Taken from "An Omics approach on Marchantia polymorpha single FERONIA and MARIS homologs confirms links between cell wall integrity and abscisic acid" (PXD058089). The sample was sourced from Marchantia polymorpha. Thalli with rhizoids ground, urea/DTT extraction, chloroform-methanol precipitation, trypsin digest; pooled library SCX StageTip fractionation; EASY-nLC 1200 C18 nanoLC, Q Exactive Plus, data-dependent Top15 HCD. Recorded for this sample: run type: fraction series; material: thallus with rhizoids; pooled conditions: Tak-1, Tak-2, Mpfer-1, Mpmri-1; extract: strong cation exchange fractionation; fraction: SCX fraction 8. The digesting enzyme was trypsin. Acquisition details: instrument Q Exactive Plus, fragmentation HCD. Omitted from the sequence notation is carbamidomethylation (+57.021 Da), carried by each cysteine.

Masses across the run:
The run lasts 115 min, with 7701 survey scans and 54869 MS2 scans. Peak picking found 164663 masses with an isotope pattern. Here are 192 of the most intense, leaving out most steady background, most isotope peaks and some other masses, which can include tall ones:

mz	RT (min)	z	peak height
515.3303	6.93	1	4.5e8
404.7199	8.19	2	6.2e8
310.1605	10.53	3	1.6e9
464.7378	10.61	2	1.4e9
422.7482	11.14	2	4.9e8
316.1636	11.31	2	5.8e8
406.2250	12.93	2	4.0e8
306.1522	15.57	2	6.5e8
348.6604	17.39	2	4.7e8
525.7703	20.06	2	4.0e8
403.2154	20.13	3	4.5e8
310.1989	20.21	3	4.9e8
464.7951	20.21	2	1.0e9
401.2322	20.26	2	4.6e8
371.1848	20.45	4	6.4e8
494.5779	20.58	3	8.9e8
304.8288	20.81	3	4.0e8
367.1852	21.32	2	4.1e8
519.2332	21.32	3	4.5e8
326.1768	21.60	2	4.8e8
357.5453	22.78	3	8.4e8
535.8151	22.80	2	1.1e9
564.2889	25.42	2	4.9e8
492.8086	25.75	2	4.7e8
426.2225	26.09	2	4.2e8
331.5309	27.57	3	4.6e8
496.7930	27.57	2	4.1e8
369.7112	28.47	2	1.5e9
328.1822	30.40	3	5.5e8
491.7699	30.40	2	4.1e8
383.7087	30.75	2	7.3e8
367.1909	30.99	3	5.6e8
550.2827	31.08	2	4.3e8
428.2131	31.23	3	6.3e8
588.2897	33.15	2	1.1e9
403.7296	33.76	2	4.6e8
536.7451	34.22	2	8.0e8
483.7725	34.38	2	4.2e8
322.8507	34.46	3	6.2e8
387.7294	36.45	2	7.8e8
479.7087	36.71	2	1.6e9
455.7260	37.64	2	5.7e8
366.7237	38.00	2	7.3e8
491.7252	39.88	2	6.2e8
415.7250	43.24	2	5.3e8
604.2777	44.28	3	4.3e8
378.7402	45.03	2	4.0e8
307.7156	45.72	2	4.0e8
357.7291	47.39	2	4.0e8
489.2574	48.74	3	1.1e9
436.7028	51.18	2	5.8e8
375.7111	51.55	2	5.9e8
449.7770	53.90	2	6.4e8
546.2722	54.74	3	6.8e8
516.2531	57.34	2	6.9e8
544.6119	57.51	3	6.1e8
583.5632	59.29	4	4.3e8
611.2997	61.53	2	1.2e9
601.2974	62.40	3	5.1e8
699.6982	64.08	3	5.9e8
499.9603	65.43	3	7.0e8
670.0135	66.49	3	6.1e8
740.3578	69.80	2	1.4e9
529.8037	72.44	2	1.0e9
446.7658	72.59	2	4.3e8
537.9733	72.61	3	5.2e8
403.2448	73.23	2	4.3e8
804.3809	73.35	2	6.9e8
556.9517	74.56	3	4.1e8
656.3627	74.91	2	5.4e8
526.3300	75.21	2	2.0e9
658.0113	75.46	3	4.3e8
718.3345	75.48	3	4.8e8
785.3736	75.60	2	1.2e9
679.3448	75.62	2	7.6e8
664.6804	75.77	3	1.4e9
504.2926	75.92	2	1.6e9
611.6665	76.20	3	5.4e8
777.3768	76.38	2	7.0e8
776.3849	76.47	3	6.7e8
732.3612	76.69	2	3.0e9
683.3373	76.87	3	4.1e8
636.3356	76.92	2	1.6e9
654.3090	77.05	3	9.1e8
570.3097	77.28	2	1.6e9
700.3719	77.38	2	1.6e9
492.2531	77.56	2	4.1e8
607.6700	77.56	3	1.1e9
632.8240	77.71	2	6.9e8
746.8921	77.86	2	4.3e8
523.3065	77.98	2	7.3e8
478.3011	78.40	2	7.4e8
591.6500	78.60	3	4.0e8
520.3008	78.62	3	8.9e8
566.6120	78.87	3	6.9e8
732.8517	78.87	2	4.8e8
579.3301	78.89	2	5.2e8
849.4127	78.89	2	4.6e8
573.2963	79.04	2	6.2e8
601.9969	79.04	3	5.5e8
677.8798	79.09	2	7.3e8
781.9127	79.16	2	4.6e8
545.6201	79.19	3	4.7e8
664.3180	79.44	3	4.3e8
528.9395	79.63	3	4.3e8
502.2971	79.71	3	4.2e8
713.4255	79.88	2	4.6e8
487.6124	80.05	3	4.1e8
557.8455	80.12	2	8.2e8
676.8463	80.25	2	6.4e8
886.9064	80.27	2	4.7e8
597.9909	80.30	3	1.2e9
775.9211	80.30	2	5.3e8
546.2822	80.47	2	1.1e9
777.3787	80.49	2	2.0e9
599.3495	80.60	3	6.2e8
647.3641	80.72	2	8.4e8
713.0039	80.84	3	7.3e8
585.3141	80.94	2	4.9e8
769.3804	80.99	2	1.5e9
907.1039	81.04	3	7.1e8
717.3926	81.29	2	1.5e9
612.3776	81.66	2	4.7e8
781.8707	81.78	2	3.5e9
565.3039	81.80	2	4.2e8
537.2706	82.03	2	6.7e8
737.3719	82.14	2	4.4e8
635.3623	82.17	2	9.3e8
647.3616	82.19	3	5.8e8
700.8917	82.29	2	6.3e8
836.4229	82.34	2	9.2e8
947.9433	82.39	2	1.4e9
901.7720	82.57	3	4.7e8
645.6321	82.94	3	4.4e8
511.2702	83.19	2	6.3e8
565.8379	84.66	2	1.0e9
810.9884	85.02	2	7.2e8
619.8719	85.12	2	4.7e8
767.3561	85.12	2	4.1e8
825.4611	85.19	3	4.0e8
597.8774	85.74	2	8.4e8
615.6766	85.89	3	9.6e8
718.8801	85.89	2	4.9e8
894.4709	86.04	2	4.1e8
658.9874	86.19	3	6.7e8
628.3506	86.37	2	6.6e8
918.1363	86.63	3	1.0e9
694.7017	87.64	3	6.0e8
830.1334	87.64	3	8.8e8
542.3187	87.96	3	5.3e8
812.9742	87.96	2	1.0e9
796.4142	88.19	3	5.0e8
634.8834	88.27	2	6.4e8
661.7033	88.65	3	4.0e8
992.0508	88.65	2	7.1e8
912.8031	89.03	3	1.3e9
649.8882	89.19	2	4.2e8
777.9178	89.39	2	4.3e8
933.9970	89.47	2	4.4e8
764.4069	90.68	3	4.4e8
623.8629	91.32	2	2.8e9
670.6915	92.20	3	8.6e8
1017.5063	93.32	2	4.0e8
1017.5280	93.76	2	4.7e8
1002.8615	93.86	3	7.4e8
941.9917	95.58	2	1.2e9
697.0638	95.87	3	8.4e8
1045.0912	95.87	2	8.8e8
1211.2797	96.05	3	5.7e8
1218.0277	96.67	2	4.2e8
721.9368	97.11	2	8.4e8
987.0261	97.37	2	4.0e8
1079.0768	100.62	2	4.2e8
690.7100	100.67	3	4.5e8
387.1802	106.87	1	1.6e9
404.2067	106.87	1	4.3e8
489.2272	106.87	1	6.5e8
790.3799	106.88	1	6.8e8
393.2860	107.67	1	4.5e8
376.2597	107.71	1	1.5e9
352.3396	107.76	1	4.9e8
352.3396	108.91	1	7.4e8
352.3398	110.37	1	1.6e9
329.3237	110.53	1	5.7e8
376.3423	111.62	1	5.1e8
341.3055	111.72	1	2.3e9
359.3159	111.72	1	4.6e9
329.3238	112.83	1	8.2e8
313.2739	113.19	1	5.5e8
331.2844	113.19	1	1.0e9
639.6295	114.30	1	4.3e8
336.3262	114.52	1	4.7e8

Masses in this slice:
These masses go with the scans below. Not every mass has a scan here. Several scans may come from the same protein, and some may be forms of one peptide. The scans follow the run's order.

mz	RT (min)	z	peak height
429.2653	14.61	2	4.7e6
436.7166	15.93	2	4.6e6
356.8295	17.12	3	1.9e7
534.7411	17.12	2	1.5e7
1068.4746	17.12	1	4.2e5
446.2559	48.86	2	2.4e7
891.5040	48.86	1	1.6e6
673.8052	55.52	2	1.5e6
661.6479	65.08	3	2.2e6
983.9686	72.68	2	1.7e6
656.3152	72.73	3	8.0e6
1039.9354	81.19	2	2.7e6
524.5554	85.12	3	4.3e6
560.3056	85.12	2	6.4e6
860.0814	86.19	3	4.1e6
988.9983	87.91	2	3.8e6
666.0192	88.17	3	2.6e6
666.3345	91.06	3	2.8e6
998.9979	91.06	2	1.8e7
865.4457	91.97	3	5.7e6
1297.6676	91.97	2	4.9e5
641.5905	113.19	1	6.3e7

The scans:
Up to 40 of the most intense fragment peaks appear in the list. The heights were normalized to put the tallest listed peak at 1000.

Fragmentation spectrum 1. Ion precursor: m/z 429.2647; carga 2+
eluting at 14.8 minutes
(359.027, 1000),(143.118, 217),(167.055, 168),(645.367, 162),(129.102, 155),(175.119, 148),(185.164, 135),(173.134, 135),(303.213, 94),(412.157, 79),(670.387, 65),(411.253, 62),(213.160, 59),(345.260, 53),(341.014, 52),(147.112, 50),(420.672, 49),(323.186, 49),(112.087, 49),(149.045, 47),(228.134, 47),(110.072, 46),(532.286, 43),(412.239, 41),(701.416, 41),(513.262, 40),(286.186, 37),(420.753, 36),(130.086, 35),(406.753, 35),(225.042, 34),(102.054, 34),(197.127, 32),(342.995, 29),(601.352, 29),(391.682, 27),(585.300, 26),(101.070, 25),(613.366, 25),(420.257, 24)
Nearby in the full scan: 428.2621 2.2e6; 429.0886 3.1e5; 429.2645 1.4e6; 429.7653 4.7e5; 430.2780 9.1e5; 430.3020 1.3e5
Peptide call: VIINDKR - good
From: Uncharacterized protein (MARPO_0028s0110, A0A2R6X9M6)
Peak assignments:
(359.027, 1000) (n/a),(143.118, 217) (n/a),(167.055, 168) (n/a),(645.367, 162) (y5),(129.102, 155) (n/a),(175.119, 148) (y1),(185.164, 135) (a2),(173.134, 135) (n/a),(303.213, 94) (y2),(412.157, 79) (n/a),(670.387, 65) (n/a),(411.253, 62) (n/a),(213.160, 59) (b2),(345.260, 53) (n/a),(341.014, 52) (n/a),(147.112, 50) (n/a),(420.672, 49) (n/a),(323.186, 49) (y5(2+)),(112.087, 49) (imm(R-NH3)),(149.045, 47) (n/a),(228.134, 47) (n/a),(110.072, 46) (n/a),(532.286, 43) (y4),(412.239, 41) (n/a),(701.416, 41) (n/a),(513.262, 40) (n/a),(286.186, 37) (y2-NH3),(420.753, 36) (precursor-NH3(2+)),(130.086, 35) (n/a),(406.753, 35) (n/a),(225.042, 34) (n/a),(102.054, 34) (n/a),(197.127, 32) (n/a),(342.995, 29) (n/a),(601.352, 29) (n/a),(391.682, 27) (n/a),(585.300, 26) (n/a),(101.070, 25) (n/a),(613.366, 25) (n/a),(420.257, 24) (precursor-H2O(2+))

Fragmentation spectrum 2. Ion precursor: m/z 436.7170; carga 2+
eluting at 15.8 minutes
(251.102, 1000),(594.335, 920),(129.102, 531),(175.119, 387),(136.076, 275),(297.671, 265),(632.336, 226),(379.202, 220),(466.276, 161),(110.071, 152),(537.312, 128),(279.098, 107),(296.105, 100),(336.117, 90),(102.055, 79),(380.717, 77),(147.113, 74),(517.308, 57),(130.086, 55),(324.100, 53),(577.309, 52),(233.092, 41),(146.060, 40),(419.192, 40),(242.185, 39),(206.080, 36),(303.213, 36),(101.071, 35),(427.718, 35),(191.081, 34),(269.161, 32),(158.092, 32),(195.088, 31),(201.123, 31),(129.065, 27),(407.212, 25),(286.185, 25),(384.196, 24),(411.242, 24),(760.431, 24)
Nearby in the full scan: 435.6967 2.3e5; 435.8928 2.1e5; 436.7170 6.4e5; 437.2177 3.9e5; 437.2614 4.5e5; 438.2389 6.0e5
Peptide call: DYGAYKR - firm
From: AB hydrolase-1 domain-containing protein (MARPO_0030s0015, A0A2R6X835)
Peak assignments:
(251.102, 1000) (a2),(594.335, 920) (y5),(129.102, 531) (n/a),(175.119, 387) (y1),(136.076, 275) (imm(Y)),(297.671, 265) (y5(2+)),(632.336, 226) (n/a),(379.202, 220) (y6(2+)),(466.276, 161) (y3),(110.071, 152) (n/a),(537.312, 128) (y4),(279.098, 107) (b2),(296.105, 100) (n/a),(336.117, 90) (b3),(102.055, 79) (n/a),(380.717, 77) (n/a),(147.113, 74) (n/a),(517.308, 57) (n/a),(130.086, 55) (n/a),(324.100, 53) (n/a),(577.309, 52) (y5-NH3),(233.092, 41) (n/a),(146.060, 40) (n/a),(419.192, 40) (n/a),(242.185, 39) (n/a),(206.080, 36) (n/a),(303.213, 36) (y2),(101.071, 35) (int. GA-CO),(427.718, 35) (n/a),(191.081, 34) (n/a),(269.161, 32) (y4(2+)),(158.092, 32) (y1-NH3),(195.088, 31) (n/a),(201.123, 31) (n/a),(129.065, 27) (int. GA),(407.212, 25) (n/a),(286.185, 25) (y2-NH3),(384.196, 24) (n/a),(411.242, 24) (n/a),(760.431, 24) (n/a)

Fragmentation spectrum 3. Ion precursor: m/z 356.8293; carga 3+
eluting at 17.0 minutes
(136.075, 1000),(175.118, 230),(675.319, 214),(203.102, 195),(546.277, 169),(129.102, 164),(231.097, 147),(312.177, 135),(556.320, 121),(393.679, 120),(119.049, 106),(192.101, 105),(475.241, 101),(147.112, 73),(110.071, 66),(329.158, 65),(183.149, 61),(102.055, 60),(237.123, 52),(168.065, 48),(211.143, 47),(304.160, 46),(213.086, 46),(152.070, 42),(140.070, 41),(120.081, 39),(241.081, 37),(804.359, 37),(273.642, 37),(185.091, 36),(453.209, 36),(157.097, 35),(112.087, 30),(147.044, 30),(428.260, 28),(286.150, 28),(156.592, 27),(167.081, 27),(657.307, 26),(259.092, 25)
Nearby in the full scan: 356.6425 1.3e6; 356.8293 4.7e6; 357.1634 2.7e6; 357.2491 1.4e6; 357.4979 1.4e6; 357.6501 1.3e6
Peptide call: YTEEAYHR - firm
From: AB hydrolase-1 domain-containing protein (MARPO_0030s0015, A0A2R6X835)
Peak assignments:
(136.075, 1000) (imm(Y)),(175.118, 230) (y1),(675.319, 214) (y5),(203.102, 195) (int. TE-CO),(546.277, 169) (y4),(129.102, 164) (n/a),(231.097, 147) (int. TE),(312.177, 135) (y2),(556.320, 121) (n/a),(393.679, 120) (y6-H2O(2+)),(119.049, 106) (n/a),(192.101, 105) (n/a),(475.241, 101) (y3),(147.112, 73) (n/a),(110.071, 66) (imm(H)),(329.158, 65) (y5-H2O(2+)),(183.149, 61) (n/a),(102.055, 60) (imm(E)),(237.123, 52) (a2),(168.065, 48) (n/a),(211.143, 47) (n/a),(304.160, 46) (n/a),(213.086, 46) (int. TE-H2O),(152.070, 42) (n/a),(140.070, 41) (n/a),(120.081, 39) (n/a),(241.081, 37) (int. EE-H2O),(804.359, 37) (y6),(273.642, 37) (y4(2+)),(185.091, 36) (n/a),(453.209, 36) (y7(2+)),(157.097, 35) (n/a),(112.087, 30) (imm(R-NH3)),(147.044, 30) (n/a),(428.260, 28) (n/a),(286.150, 28) (n/a),(156.592, 27) (y2(2+)),(167.081, 27) (n/a),(657.307, 26) (y5-H2O),(259.092, 25) (int. EE)

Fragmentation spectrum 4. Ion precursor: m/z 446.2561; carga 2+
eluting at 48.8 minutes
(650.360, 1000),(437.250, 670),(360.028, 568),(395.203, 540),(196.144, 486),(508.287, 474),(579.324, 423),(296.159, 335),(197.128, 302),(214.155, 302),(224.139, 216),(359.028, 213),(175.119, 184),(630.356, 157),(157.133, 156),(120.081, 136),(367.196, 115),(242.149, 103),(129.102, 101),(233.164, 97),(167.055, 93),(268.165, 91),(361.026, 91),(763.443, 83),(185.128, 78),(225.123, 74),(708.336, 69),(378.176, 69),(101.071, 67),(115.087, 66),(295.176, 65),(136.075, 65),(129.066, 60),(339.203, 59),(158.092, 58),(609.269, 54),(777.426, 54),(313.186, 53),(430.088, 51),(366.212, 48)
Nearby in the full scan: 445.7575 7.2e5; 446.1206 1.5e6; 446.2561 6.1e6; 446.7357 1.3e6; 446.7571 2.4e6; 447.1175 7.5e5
Peptide call: QLAALGYR - firm
From: AB hydrolase-1 domain-containing protein (MARPO_0030s0015, A0A2R6X835)
Peak assignments:
(650.360, 1000) (y6),(437.250, 670) (precursor-H2O(2+)),(360.028, 568) (n/a),(395.203, 540) (y3),(196.144, 486) (n/a),(508.287, 474) (y4),(579.324, 423) (y5),(296.159, 335) (b3-NH3),(197.128, 302) (n/a),(214.155, 302) (a2),(224.139, 216) (b2-H2O),(359.028, 213) (n/a),(175.119, 184) (y1),(630.356, 157) (n/a),(157.133, 156) (int. LA-CO),(120.081, 136) (n/a),(367.196, 115) (b4-NH3),(242.149, 103) (b2),(129.102, 101) (n/a),(233.164, 97) (n/a),(167.055, 93) (n/a),(268.165, 91) (n/a),(361.026, 91) (n/a),(763.443, 83) (y7),(185.128, 78) (int. LA),(225.123, 74) (b2-NH3),(708.336, 69) (n/a),(378.176, 69) (y3-NH3),(101.071, 67) (a1),(115.087, 66) (n/a),(295.176, 65) (b3-H2O),(136.075, 65) (imm(Y)),(129.066, 60) (n/a),(339.203, 59) (n/a),(158.092, 58) (y1-NH3),(609.269, 54) (n/a),(777.426, 54) (n/a),(313.186, 53) (b3),(430.088, 51) (n/a),(366.212, 48) (b4-H2O)

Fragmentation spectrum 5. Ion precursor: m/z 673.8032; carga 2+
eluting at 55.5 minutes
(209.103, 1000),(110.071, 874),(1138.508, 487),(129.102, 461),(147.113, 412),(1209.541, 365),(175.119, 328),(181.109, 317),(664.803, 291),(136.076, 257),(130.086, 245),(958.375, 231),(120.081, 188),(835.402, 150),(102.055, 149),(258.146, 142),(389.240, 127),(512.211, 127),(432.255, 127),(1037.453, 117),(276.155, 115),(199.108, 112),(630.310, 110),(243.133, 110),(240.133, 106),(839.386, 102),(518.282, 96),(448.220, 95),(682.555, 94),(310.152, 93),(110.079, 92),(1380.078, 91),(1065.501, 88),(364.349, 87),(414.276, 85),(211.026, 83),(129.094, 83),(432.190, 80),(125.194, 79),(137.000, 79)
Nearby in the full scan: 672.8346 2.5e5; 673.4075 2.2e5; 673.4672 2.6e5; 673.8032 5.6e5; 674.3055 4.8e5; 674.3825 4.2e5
Peptide call: HATSDWMELEK - firm
From: Tr-type G domain-containing protein (AXG93_1054s1550, A0A176WMT1)
Peak assignments:
(209.103, 1000) (b2),(110.071, 874) (imm(H)),(1138.508, 487) (y9),(129.102, 461) (y1-H2O),(147.113, 412) (y1),(1209.541, 365) (y10),(175.119, 328) (n/a),(181.109, 317) (a2),(664.803, 291) (precursor-H2O(2+)),(136.076, 257) (n/a),(130.086, 245) (y1-NH3),(958.375, 231) (b8),(120.081, 188) (n/a),(835.402, 150) (y6),(102.055, 149) (imm(E)),(258.146, 142) (y2-H2O),(389.240, 127) (y3),(512.211, 127) (b5),(432.255, 127) (n/a),(1037.453, 117) (y8),(276.155, 115) (y2),(199.108, 112) (n/a),(630.310, 110) (n/a),(243.133, 110) (int. EL),(240.133, 106) (n/a),(839.386, 102) (n/a),(518.282, 96) (y4),(448.220, 95) (n/a),(682.555, 94) (n/a),(310.152, 93) (b3),(110.079, 92) (n/a),(1380.078, 91) (n/a),(1065.501, 88) (n/a),(364.349, 87) (n/a),(414.276, 85) (n/a),(211.026, 83) (n/a),(129.094, 83) (n/a),(432.190, 80) (n/a),(125.194, 79) (n/a),(137.000, 79) (n/a)

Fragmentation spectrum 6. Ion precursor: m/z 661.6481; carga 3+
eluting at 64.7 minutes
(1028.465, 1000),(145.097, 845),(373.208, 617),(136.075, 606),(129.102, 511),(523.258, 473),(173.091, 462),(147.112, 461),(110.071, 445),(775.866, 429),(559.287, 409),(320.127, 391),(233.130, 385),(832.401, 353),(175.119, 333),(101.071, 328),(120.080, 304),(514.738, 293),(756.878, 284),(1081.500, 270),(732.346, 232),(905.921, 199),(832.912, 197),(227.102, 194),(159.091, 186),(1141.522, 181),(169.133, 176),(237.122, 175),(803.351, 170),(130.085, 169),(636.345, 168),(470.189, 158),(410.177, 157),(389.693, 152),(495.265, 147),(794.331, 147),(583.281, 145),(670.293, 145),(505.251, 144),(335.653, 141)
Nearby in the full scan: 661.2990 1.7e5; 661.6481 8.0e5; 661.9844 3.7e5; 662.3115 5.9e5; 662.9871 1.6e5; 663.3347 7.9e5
Peptide call: TAM[+15.9949]LSGAGHLPQEDWPEK - firm
From: AB hydrolase-1 domain-containing protein (MARPO_0030s0015, A0A2R6X835)
Peak assignments:
(1028.465, 1000) (y8),(145.097, 845) (a2),(373.208, 617) (y3),(136.075, 606) (n/a),(129.102, 511) (y1-H2O),(523.258, 473) (n/a),(173.091, 462) (b2),(147.112, 461) (y1),(110.071, 445) (imm(H)),(775.866, 429) (y14(2+)),(559.287, 409) (y4),(320.127, 391) (b3),(233.130, 385) (n/a),(832.401, 353) (y15(2+)),(175.119, 333) (n/a),(101.071, 328) (imm(Q)),(120.080, 304) (n/a),(514.738, 293) (y8(2+)),(756.878, 284) (n/a),(1081.500, 270) (n/a),(732.346, 232) (y13(2+)),(905.921, 199) (y16(2+)),(832.912, 197) (n/a),(227.102, 194) (int. PE),(159.091, 186) (imm(W)),(1141.522, 181) (n/a),(169.133, 176) (n/a),(237.122, 175) (n/a),(803.351, 170) (y6),(130.085, 169) (y1-NH3),(636.345, 168) (n/a),(470.189, 158) (int. PQED),(410.177, 157) (n/a),(389.693, 152) (n/a),(495.265, 147) (n/a),(794.331, 147) (n/a),(583.281, 145) (n/a),(670.293, 145) (n/a),(505.251, 144) (n/a),(335.653, 141) (n/a)

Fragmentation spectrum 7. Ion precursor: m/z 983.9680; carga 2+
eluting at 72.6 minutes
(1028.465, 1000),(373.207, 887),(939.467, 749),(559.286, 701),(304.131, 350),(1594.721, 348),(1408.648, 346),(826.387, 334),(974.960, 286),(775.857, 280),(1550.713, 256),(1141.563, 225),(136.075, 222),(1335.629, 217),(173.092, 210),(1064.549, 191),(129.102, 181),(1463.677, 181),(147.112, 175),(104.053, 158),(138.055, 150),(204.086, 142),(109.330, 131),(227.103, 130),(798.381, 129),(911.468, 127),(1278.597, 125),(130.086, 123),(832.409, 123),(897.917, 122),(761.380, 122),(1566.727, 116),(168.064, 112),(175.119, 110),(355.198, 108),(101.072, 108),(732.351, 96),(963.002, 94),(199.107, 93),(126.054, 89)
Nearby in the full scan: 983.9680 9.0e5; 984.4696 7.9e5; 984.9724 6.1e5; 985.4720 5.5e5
Compared with scan 6, the neutral mass is about 16.00 Da lighter. The peaks in common include scan 6's b2, y1, y3, y4, y8, y13(2+), y14(2+) and y15(2+). Moved by the same mass, divided by the ion's charge: that scan's b3 to 304.131, y16(2+) to 897.917.
Peptide call: TAMLSGAGHLPQEDWPEK - firm
From: AB hydrolase-1 domain-containing protein (MARPO_0030s0015, A0A2R6X835)
Peak assignments:
(1028.465, 1000) (y8),(373.207, 887) (y3),(939.467, 749) (b10),(559.286, 701) (y4),(304.131, 350) (b3),(1594.721, 348) (b15),(1408.648, 346) (b14),(826.387, 334) (b9),(974.960, 286) (precursor-H2O(2+)),(775.857, 280) (y14(2+)),(1550.713, 256) (y14),(1141.563, 225) (y9),(136.075, 222) (n/a),(1335.629, 217) (y11),(173.092, 210) (b2),(1064.549, 191) (n/a),(129.102, 181) (y1-H2O),(1463.677, 181) (y13),(147.112, 175) (y1),(104.053, 158) (imm(M)),(138.055, 150) (n/a),(204.086, 142) (n/a),(109.330, 131) (n/a),(227.103, 130) (int. PE),(798.381, 129) (n/a),(911.468, 127) (a10),(1278.597, 125) (y10),(130.086, 123) (y1-NH3),(832.409, 123) (y15(2+)),(897.917, 122) (y16(2+)),(761.380, 122) (n/a),(1566.727, 116) (a15),(168.064, 112) (n/a),(175.119, 110) (n/a),(355.198, 108) (y3-H2O),(101.072, 108) (imm(Q)),(732.351, 96) (y13(2+)),(963.002, 94) (n/a),(199.107, 93) (int. PE-CO),(126.054, 89) (n/a)

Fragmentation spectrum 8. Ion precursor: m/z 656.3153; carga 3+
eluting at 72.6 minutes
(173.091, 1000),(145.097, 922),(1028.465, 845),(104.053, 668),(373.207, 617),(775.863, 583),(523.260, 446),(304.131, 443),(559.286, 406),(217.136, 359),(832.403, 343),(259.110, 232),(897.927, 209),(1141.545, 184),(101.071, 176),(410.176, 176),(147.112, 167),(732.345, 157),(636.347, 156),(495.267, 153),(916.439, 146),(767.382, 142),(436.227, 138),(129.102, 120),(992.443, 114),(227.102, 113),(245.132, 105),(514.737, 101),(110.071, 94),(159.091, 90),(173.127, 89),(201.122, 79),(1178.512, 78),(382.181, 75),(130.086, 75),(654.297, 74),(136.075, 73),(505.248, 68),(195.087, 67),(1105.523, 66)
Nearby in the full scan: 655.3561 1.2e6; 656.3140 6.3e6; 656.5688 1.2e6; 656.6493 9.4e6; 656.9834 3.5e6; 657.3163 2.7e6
Same neutral mass as scan 7, at another charge and at about the same time. Recurring here: scan 7's y3, y4, y8, y9, y13(2+), y14(2+), y15(2+) and y16(2+).
Peptide call: TAMLSGAGHLPQEDWPEK - firm
From: AB hydrolase-1 domain-containing protein (MARPO_0030s0015, A0A2R6X835)
Peak assignments:
(173.091, 1000) (b2),(145.097, 922) (a2),(1028.465, 845) (y8),(104.053, 668) (imm(M)),(373.207, 617) (y3),(775.863, 583) (y14(2+)),(523.260, 446) (n/a),(304.131, 443) (b3),(559.286, 406) (y4),(217.136, 359) (int. ML-CO),(832.403, 343) (y15(2+)),(259.110, 232) (n/a),(897.927, 209) (y16(2+)),(1141.545, 184) (y9),(101.071, 176) (imm(Q)),(410.176, 176) (n/a),(147.112, 167) (y1),(732.345, 157) (y13(2+)),(636.347, 156) (n/a),(495.267, 153) (n/a),(916.439, 146) (n/a),(767.382, 142) (n/a),(436.227, 138) (n/a),(129.102, 120) (y1-H2O),(992.443, 114) (n/a),(227.102, 113) (int. PE),(245.132, 105) (int. ML),(514.737, 101) (y8(2+)),(110.071, 94) (imm(H)),(159.091, 90) (imm(W)),(173.127, 89) (int. LS-CO),(201.122, 79) (int. LS),(1178.512, 78) (n/a),(382.181, 75) (n/a),(130.086, 75) (y1-NH3),(654.297, 74) (n/a),(136.075, 73) (n/a),(505.248, 68) (n/a),(195.087, 67) (int. GH),(1105.523, 66) (n/a)

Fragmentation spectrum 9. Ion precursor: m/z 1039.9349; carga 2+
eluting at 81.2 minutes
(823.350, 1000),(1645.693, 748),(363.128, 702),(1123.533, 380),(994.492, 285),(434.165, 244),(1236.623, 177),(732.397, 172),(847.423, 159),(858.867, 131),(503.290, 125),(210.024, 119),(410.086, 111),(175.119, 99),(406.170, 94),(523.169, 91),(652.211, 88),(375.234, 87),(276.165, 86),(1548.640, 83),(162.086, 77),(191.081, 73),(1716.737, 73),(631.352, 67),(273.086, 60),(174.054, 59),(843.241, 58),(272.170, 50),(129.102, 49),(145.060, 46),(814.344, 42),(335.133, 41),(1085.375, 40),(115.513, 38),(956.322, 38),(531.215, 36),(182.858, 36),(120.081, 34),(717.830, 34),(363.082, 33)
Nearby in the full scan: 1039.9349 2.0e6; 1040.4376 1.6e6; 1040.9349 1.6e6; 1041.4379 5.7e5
Peptide call: unassigned

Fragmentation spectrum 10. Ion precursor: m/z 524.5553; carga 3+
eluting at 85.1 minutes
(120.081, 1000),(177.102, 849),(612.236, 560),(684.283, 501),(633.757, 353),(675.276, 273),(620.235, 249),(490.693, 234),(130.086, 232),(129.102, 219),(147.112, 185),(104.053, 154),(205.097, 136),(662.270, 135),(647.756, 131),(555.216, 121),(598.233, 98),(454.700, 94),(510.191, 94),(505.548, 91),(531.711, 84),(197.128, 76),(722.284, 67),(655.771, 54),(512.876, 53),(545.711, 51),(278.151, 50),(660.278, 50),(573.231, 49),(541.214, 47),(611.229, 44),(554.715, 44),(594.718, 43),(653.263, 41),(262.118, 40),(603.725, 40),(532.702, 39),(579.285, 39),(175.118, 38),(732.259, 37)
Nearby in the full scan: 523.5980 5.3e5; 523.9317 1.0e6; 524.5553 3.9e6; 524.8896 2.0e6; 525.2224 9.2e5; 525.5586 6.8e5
Peptide call: none found

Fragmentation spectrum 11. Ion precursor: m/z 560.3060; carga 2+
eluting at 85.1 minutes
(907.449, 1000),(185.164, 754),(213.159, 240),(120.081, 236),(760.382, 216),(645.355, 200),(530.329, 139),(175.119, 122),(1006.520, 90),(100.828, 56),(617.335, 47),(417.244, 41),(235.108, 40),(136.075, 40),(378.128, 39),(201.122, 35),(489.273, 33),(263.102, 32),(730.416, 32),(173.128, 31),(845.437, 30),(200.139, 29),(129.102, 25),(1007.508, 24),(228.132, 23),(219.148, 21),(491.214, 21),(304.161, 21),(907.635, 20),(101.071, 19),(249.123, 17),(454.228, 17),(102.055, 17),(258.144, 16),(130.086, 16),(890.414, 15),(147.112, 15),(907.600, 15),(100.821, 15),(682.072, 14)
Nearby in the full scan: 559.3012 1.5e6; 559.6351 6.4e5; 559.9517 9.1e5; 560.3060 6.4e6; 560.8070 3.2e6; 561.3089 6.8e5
Peptide call: LVFDDLLER - firm
From: Uncharacterized protein (MARPO_0028s0110, A0A2R6X9M6)
Peak assignments:
(907.449, 1000) (y7),(185.164, 754) (a2),(213.159, 240) (b2),(120.081, 236) (imm(F)),(760.382, 216) (y6),(645.355, 200) (y5),(530.329, 139) (y4),(175.119, 122) (y1),(1006.520, 90) (y8),(100.828, 56) (n/a),(617.335, 47) (n/a),(417.244, 41) (y3),(235.108, 40) (int. FD-CO),(136.075, 40) (n/a),(378.128, 39) (int. FDD),(201.122, 35) (n/a),(489.273, 33) (n/a),(263.102, 32) (int. FD),(730.416, 32) (n/a),(173.128, 31) (n/a),(845.437, 30) (n/a),(200.139, 29) (n/a),(129.102, 25) (n/a),(1007.508, 24) (n/a),(228.132, 23) (n/a),(219.148, 21) (n/a),(491.214, 21) (int. FDDL),(304.161, 21) (y2),(907.635, 20) (n/a),(101.071, 19) (n/a),(249.123, 17) (n/a),(454.228, 17) (y7(2+)),(102.055, 17) (imm(E)),(258.144, 16) (n/a),(130.086, 16) (n/a),(890.414, 15) (n/a),(147.112, 15) (n/a),(907.600, 15) (n/a),(100.821, 15) (n/a),(682.072, 14) (n/a)

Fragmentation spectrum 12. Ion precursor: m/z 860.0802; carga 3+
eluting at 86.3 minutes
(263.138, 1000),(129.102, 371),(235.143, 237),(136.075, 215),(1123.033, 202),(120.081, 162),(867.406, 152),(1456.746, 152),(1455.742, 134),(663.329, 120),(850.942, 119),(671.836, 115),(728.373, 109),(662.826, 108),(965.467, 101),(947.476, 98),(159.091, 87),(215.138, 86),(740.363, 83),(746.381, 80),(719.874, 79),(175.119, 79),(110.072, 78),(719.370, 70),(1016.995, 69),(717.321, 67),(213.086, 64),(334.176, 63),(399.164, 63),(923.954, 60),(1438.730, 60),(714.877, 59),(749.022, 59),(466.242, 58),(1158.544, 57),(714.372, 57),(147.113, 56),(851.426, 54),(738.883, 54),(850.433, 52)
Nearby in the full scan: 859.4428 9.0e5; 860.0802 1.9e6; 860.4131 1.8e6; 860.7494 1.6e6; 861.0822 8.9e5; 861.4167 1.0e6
Peptide call: VYAPDWLGYGFSEKPQPGYEFK - good
From: AB hydrolase-1 domain-containing protein (MARPO_0030s0015, A0A2R6X835)
Peak assignments:
(263.138, 1000) (b2),(129.102, 371) (y1-H2O),(235.143, 237) (a2),(136.075, 215) (imm(Y)),(1123.033, 202) (y19(2+)),(120.081, 162) (imm(F)),(867.406, 152) (y15(2+)),(1456.746, 152) (n/a),(1455.742, 134) (n/a),(663.329, 120) (n/a),(850.942, 119) (n/a),(671.836, 115) (n/a),(728.373, 109) (n/a),(662.826, 108) (n/a),(965.467, 101) (y8),(947.476, 98) (n/a),(159.091, 87) (imm(W)),(215.138, 86) (n/a),(740.363, 83) (y6),(746.381, 80) (n/a),(719.874, 79) (n/a),(175.119, 79) (n/a),(110.072, 78) (n/a),(719.370, 70) (n/a),(1016.995, 69) (y17(2+)),(717.321, 67) (n/a),(213.086, 64) (int. PD),(334.176, 63) (b3),(399.164, 63) (int. PDW),(923.954, 60) (y16(2+)),(1438.730, 60) (n/a),(714.877, 59) (n/a),(749.022, 59) (y19(3+)),(466.242, 58) (n/a),(1158.544, 57) (y20(2+)),(714.372, 57) (n/a),(147.113, 56) (y1),(851.426, 54) (n/a),(738.883, 54) (n/a),(850.433, 52) (n/a)

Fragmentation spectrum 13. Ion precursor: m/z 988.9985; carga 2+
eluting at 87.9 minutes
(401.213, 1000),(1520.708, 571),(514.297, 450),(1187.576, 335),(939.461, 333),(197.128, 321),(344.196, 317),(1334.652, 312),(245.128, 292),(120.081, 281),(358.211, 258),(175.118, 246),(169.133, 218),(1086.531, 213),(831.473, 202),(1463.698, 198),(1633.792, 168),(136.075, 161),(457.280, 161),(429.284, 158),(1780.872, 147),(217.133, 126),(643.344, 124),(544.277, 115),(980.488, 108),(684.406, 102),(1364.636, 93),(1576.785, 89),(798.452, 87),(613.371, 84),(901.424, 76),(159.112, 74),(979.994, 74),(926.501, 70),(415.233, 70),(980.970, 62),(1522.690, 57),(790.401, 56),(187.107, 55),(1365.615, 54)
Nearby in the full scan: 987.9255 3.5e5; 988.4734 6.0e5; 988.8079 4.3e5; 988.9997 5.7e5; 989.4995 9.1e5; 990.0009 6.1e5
Peptide call: VPFLGEFTCQNAVLPER - firm
From: AB hydrolase-1 domain-containing protein (MARPO_0030s0015, A0A2R6X835)
Peak assignments:
(401.213, 1000) (y3),(1520.708, 571) (y13),(514.297, 450) (b5),(1187.576, 335) (y10),(939.461, 333) (y16(2+)),(197.128, 321) (b2),(344.196, 317) (b3),(1334.652, 312) (y11),(245.128, 292) (int. PF),(120.081, 281) (imm(F)),(358.211, 258) (int. PFL),(175.118, 246) (y1),(169.133, 218) (a2),(1086.531, 213) (y9),(831.473, 202) (n/a),(1463.698, 198) (b13),(1633.792, 168) (y14),(136.075, 161) (n/a),(457.280, 161) (b4),(429.284, 158) (a4),(1780.872, 147) (y15),(217.133, 126) (int. PF-CO),(643.344, 124) (b6),(544.277, 115) (int. PFLGE),(980.488, 108) (precursor-NH3(2+)),(684.406, 102) (y6),(1364.636, 93) (b12),(1576.785, 89) (b14),(798.452, 87) (y7),(613.371, 84) (y5),(901.424, 76) (n/a),(159.112, 74) (n/a),(979.994, 74) (precursor-H2O(2+)),(926.501, 70) (y8),(415.233, 70) (int. PFLG),(980.970, 62) (n/a),(1522.690, 57) (n/a),(790.401, 56) (b7),(187.107, 55) (n/a),(1365.615, 54) (n/a)

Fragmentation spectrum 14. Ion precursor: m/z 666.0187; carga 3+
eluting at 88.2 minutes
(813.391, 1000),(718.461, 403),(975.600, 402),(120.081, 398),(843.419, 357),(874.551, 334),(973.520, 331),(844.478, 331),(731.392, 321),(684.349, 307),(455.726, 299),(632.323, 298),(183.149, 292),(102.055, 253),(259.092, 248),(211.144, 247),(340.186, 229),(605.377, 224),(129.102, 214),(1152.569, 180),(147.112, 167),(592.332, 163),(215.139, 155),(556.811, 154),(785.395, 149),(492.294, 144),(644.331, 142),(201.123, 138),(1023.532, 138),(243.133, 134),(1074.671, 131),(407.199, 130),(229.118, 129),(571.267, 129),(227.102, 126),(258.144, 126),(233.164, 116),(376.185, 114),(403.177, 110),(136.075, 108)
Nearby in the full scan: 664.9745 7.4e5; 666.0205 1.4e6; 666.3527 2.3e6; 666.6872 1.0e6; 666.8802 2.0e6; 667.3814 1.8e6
Peptide call: MDRPALEPLELVDQIEK - firm
From: Tr-type G domain-containing protein (AXG93_1054s1550, A0A176WMT1)
Peak assignments:
(813.391, 1000) (b7),(718.461, 403) (n/a),(975.600, 402) (n/a),(120.081, 398) (n/a),(843.419, 357) (n/a),(874.551, 334) (n/a),(973.520, 331) (y8),(844.478, 331) (y7),(731.392, 321) (y6),(684.349, 307) (b6),(455.726, 299) (b8(2+)),(632.323, 298) (y5),(183.149, 292) (int. PL-CO),(102.055, 253) (imm(E)),(259.092, 248) (n/a),(211.144, 247) (int. PL),(340.186, 229) (int. LEP),(605.377, 224) (n/a),(129.102, 214) (y1-H2O),(1152.569, 180) (b10),(147.112, 167) (y1),(592.332, 163) (y10(2+)),(215.139, 155) (int. LE-CO),(556.811, 154) (n/a),(785.395, 149) (a7),(492.294, 144) (n/a),(644.331, 142) (n/a),(201.123, 138) (n/a),(1023.532, 138) (b9),(243.133, 134) (int. LE),(1074.671, 131) (n/a),(407.199, 130) (b7(2+)),(229.118, 129) (n/a),(571.267, 129) (b5),(227.102, 126) (int. EP),(258.144, 126) (y2-H2O),(233.164, 116) (n/a),(376.185, 114) (n/a),(403.177, 110) (b3),(136.075, 108) (n/a)
Probable second peptide in the scan: EEVTGVILFIGR, charge 2, m/z 666.88; its peaks: 259.092 [b2]; 492.294 [y4]; 605.377 [y5]; 718.461 [y6]; 874.551 [y8]; 975.600 [y9]; 1074.671 [y10]

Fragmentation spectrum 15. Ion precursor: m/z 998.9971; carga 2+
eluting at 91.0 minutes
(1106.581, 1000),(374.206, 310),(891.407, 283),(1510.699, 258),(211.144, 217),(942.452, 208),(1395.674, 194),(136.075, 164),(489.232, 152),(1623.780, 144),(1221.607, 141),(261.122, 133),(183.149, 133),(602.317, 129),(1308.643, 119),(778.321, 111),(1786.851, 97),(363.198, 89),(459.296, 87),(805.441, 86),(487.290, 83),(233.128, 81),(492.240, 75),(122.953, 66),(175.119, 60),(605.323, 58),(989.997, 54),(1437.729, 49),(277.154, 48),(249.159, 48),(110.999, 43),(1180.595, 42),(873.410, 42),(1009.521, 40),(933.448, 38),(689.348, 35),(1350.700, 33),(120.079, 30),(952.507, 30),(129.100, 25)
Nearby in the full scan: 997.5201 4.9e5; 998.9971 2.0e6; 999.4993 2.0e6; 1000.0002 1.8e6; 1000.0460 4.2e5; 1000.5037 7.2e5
Peptide call: LPYLDSSDPGFSLLESTR - firm
From: AB hydrolase-1 domain-containing protein (MARPO_0030s0015, A0A2R6X835)
Peak assignments:
(1106.581, 1000) (y10),(374.206, 310) (b3),(891.407, 283) (b8),(1510.699, 258) (y14),(211.144, 217) (b2),(942.452, 208) (y17(2+)),(1395.674, 194) (y13),(136.075, 164) (imm(Y)),(489.232, 152) (int. PYLD),(1623.780, 144) (y15),(1221.607, 141) (y11),(261.122, 133) (int. PY),(183.149, 133) (a2),(602.317, 129) (b5),(1308.643, 119) (y12),(778.321, 111) (n/a),(1786.851, 97) (y16),(363.198, 89) (y3),(459.296, 87) (a4),(805.441, 86) (y7),(487.290, 83) (b4),(233.128, 81) (int. PY-CO),(492.240, 75) (y4),(122.953, 66) (n/a),(175.119, 60) (y1),(605.323, 58) (y5),(989.997, 54) (precursor-H2O(2+)),(1437.729, 49) (n/a),(277.154, 48) (int. YL),(249.159, 48) (int. YL-CO),(110.999, 43) (n/a),(1180.595, 42) (n/a),(873.410, 42) (n/a),(1009.521, 40) (y9),(933.448, 38) (y17-H2O(2+)),(689.348, 35) (b6),(1350.700, 33) (n/a),(120.079, 30) (imm(F)),(952.507, 30) (y8),(129.100, 25) (n/a)

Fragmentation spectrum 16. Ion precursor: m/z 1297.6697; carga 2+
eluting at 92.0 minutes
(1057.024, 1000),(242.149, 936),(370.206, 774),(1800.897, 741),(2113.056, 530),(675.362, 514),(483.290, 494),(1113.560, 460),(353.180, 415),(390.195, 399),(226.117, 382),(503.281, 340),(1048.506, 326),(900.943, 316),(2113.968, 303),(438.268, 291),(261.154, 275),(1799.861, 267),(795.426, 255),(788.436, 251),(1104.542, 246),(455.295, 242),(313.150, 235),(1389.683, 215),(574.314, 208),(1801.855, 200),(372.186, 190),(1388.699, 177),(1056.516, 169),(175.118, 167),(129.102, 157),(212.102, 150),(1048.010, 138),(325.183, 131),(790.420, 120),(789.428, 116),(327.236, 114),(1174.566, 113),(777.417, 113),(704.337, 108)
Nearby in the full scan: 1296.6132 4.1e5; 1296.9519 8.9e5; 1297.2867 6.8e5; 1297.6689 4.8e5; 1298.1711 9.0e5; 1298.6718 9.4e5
Peptide call: GAIQLPNTPAQDGNLGQMITAIENK - good
From: AB hydrolase-1 domain-containing protein (MARPO_0030s0015, A0A2R6X835)
Peak assignments:
(1057.024, 1000) (n/a),(242.149, 936) (b3),(370.206, 774) (b4),(1800.897, 741) (n/a),(2113.056, 530) (n/a),(675.362, 514) (y6),(483.290, 494) (b5),(1113.560, 460) (n/a),(353.180, 415) (b4-NH3),(390.195, 399) (y3),(226.117, 382) (n/a),(503.281, 340) (y4),(1048.506, 326) (y20-NH3(2+)+i),(900.943, 316) (n/a),(2113.968, 303) (n/a),(438.268, 291) (n/a),(261.154, 275) (y2),(1799.861, 267) (y17),(795.426, 255) (b8),(788.436, 251) (y7),(1104.542, 246) (y21-NH3(2+)),(455.295, 242) (a5),(313.150, 235) (int. PNT),(1389.683, 215) (n/a),(574.314, 208) (y5),(1801.855, 200) (n/a),(372.186, 190) (y3-H2O),(1388.699, 177) (y13),(1056.516, 169) (y20(2+)),(175.118, 167) (n/a),(129.102, 157) (y1-H2O),(212.102, 150) (int. PN),(1048.010, 138) (y20-NH3(2+)),(325.183, 131) (int. LPN),(790.420, 120) (n/a),(789.428, 116) (n/a),(327.236, 114) (n/a),(1174.566, 113) (n/a),(777.417, 113) (b8-H2O),(704.337, 108) (n/a)

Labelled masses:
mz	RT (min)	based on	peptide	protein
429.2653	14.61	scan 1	VIINDKR	Uncharacterized protein (A0A2R6X9M6)
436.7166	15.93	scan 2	DYGAYKR	AB hydrolase-1 domain-containing protein (A0A2R6X835)
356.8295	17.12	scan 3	YTEEAYHR	AB hydrolase-1 domain-containing protein (A0A2R6X835)
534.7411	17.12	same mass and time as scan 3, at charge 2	YTEEAYHR	AB hydrolase-1 domain-containing protein (A0A2R6X835)
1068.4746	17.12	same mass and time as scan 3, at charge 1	YTEEAYHR	AB hydrolase-1 domain-containing protein (A0A2R6X835)
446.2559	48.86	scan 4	QLAALGYR	AB hydrolase-1 domain-containing protein (A0A2R6X835)
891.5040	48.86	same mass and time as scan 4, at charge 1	QLAALGYR	AB hydrolase-1 domain-containing protein (A0A2R6X835)
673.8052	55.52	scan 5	HATSDWMELEK	Tr-type G domain-containing protein (A0A176WMT1)
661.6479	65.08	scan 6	TAM[+15.9949]LSGAGHLPQEDWPEK	AB hydrolase-1 domain-containing protein (A0A2R6X835)
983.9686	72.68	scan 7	TAMLSGAGHLPQEDWPEK	AB hydrolase-1 domain-containing protein (A0A2R6X835)
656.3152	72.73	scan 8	TAMLSGAGHLPQEDWPEK	AB hydrolase-1 domain-containing protein (A0A2R6X835)
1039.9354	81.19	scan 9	unknown	-
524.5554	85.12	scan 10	unknown	-
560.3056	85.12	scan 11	LVFDDLLER	Uncharacterized protein (A0A2R6X9M6)
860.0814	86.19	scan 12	VYAPDWLGYGFSEKPQPGYEFK	AB hydrolase-1 domain-containing protein (A0A2R6X835)
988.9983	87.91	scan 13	VPFLGEFTCQNAVLPER	AB hydrolase-1 domain-containing protein (A0A2R6X835)
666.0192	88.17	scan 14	MDRPALEPLELVDQIEK	Tr-type G domain-containing protein (A0A176WMT1)
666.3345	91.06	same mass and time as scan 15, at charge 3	LPYLDSSDPGFSLLESTR	AB hydrolase-1 domain-containing protein (A0A2R6X835)
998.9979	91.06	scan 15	LPYLDSSDPGFSLLESTR	AB hydrolase-1 domain-containing protein (A0A2R6X835)
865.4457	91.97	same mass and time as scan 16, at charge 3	GAIQLPNTPAQDGNLGQMITAIENK	AB hydrolase-1 domain-containing protein (A0A2R6X835)
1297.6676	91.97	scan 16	GAIQLPNTPAQDGNLGQMITAIENK	AB hydrolase-1 domain-containing protein (A0A2R6X835)
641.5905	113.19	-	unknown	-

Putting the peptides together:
- Scans 1 and 11: 2 peptides of Uncharacterized protein (MARPO_0028s0110, A0A2R6X9M6). These scans cover residues 552-558 and 846-854 of its 1121 residues.
- Scans 2, 3, 4, 6, 7, 8, 12, 13, 15 and 16: 8 peptides of AB hydrolase-1 domain-containing protein (MARPO_0030s0015, A0A2R6X835). These scans cover residues 86-110, 113-119, 159-196, 260-276, 296-313 and 366-383 of its 394 residues.
- Scans 5 and 14: 2 peptides of Tr-type G domain-containing protein (AXG93_1054s1550, A0A176WMT1). These scans cover residues 199-209 and 289-305 of its 683 residues.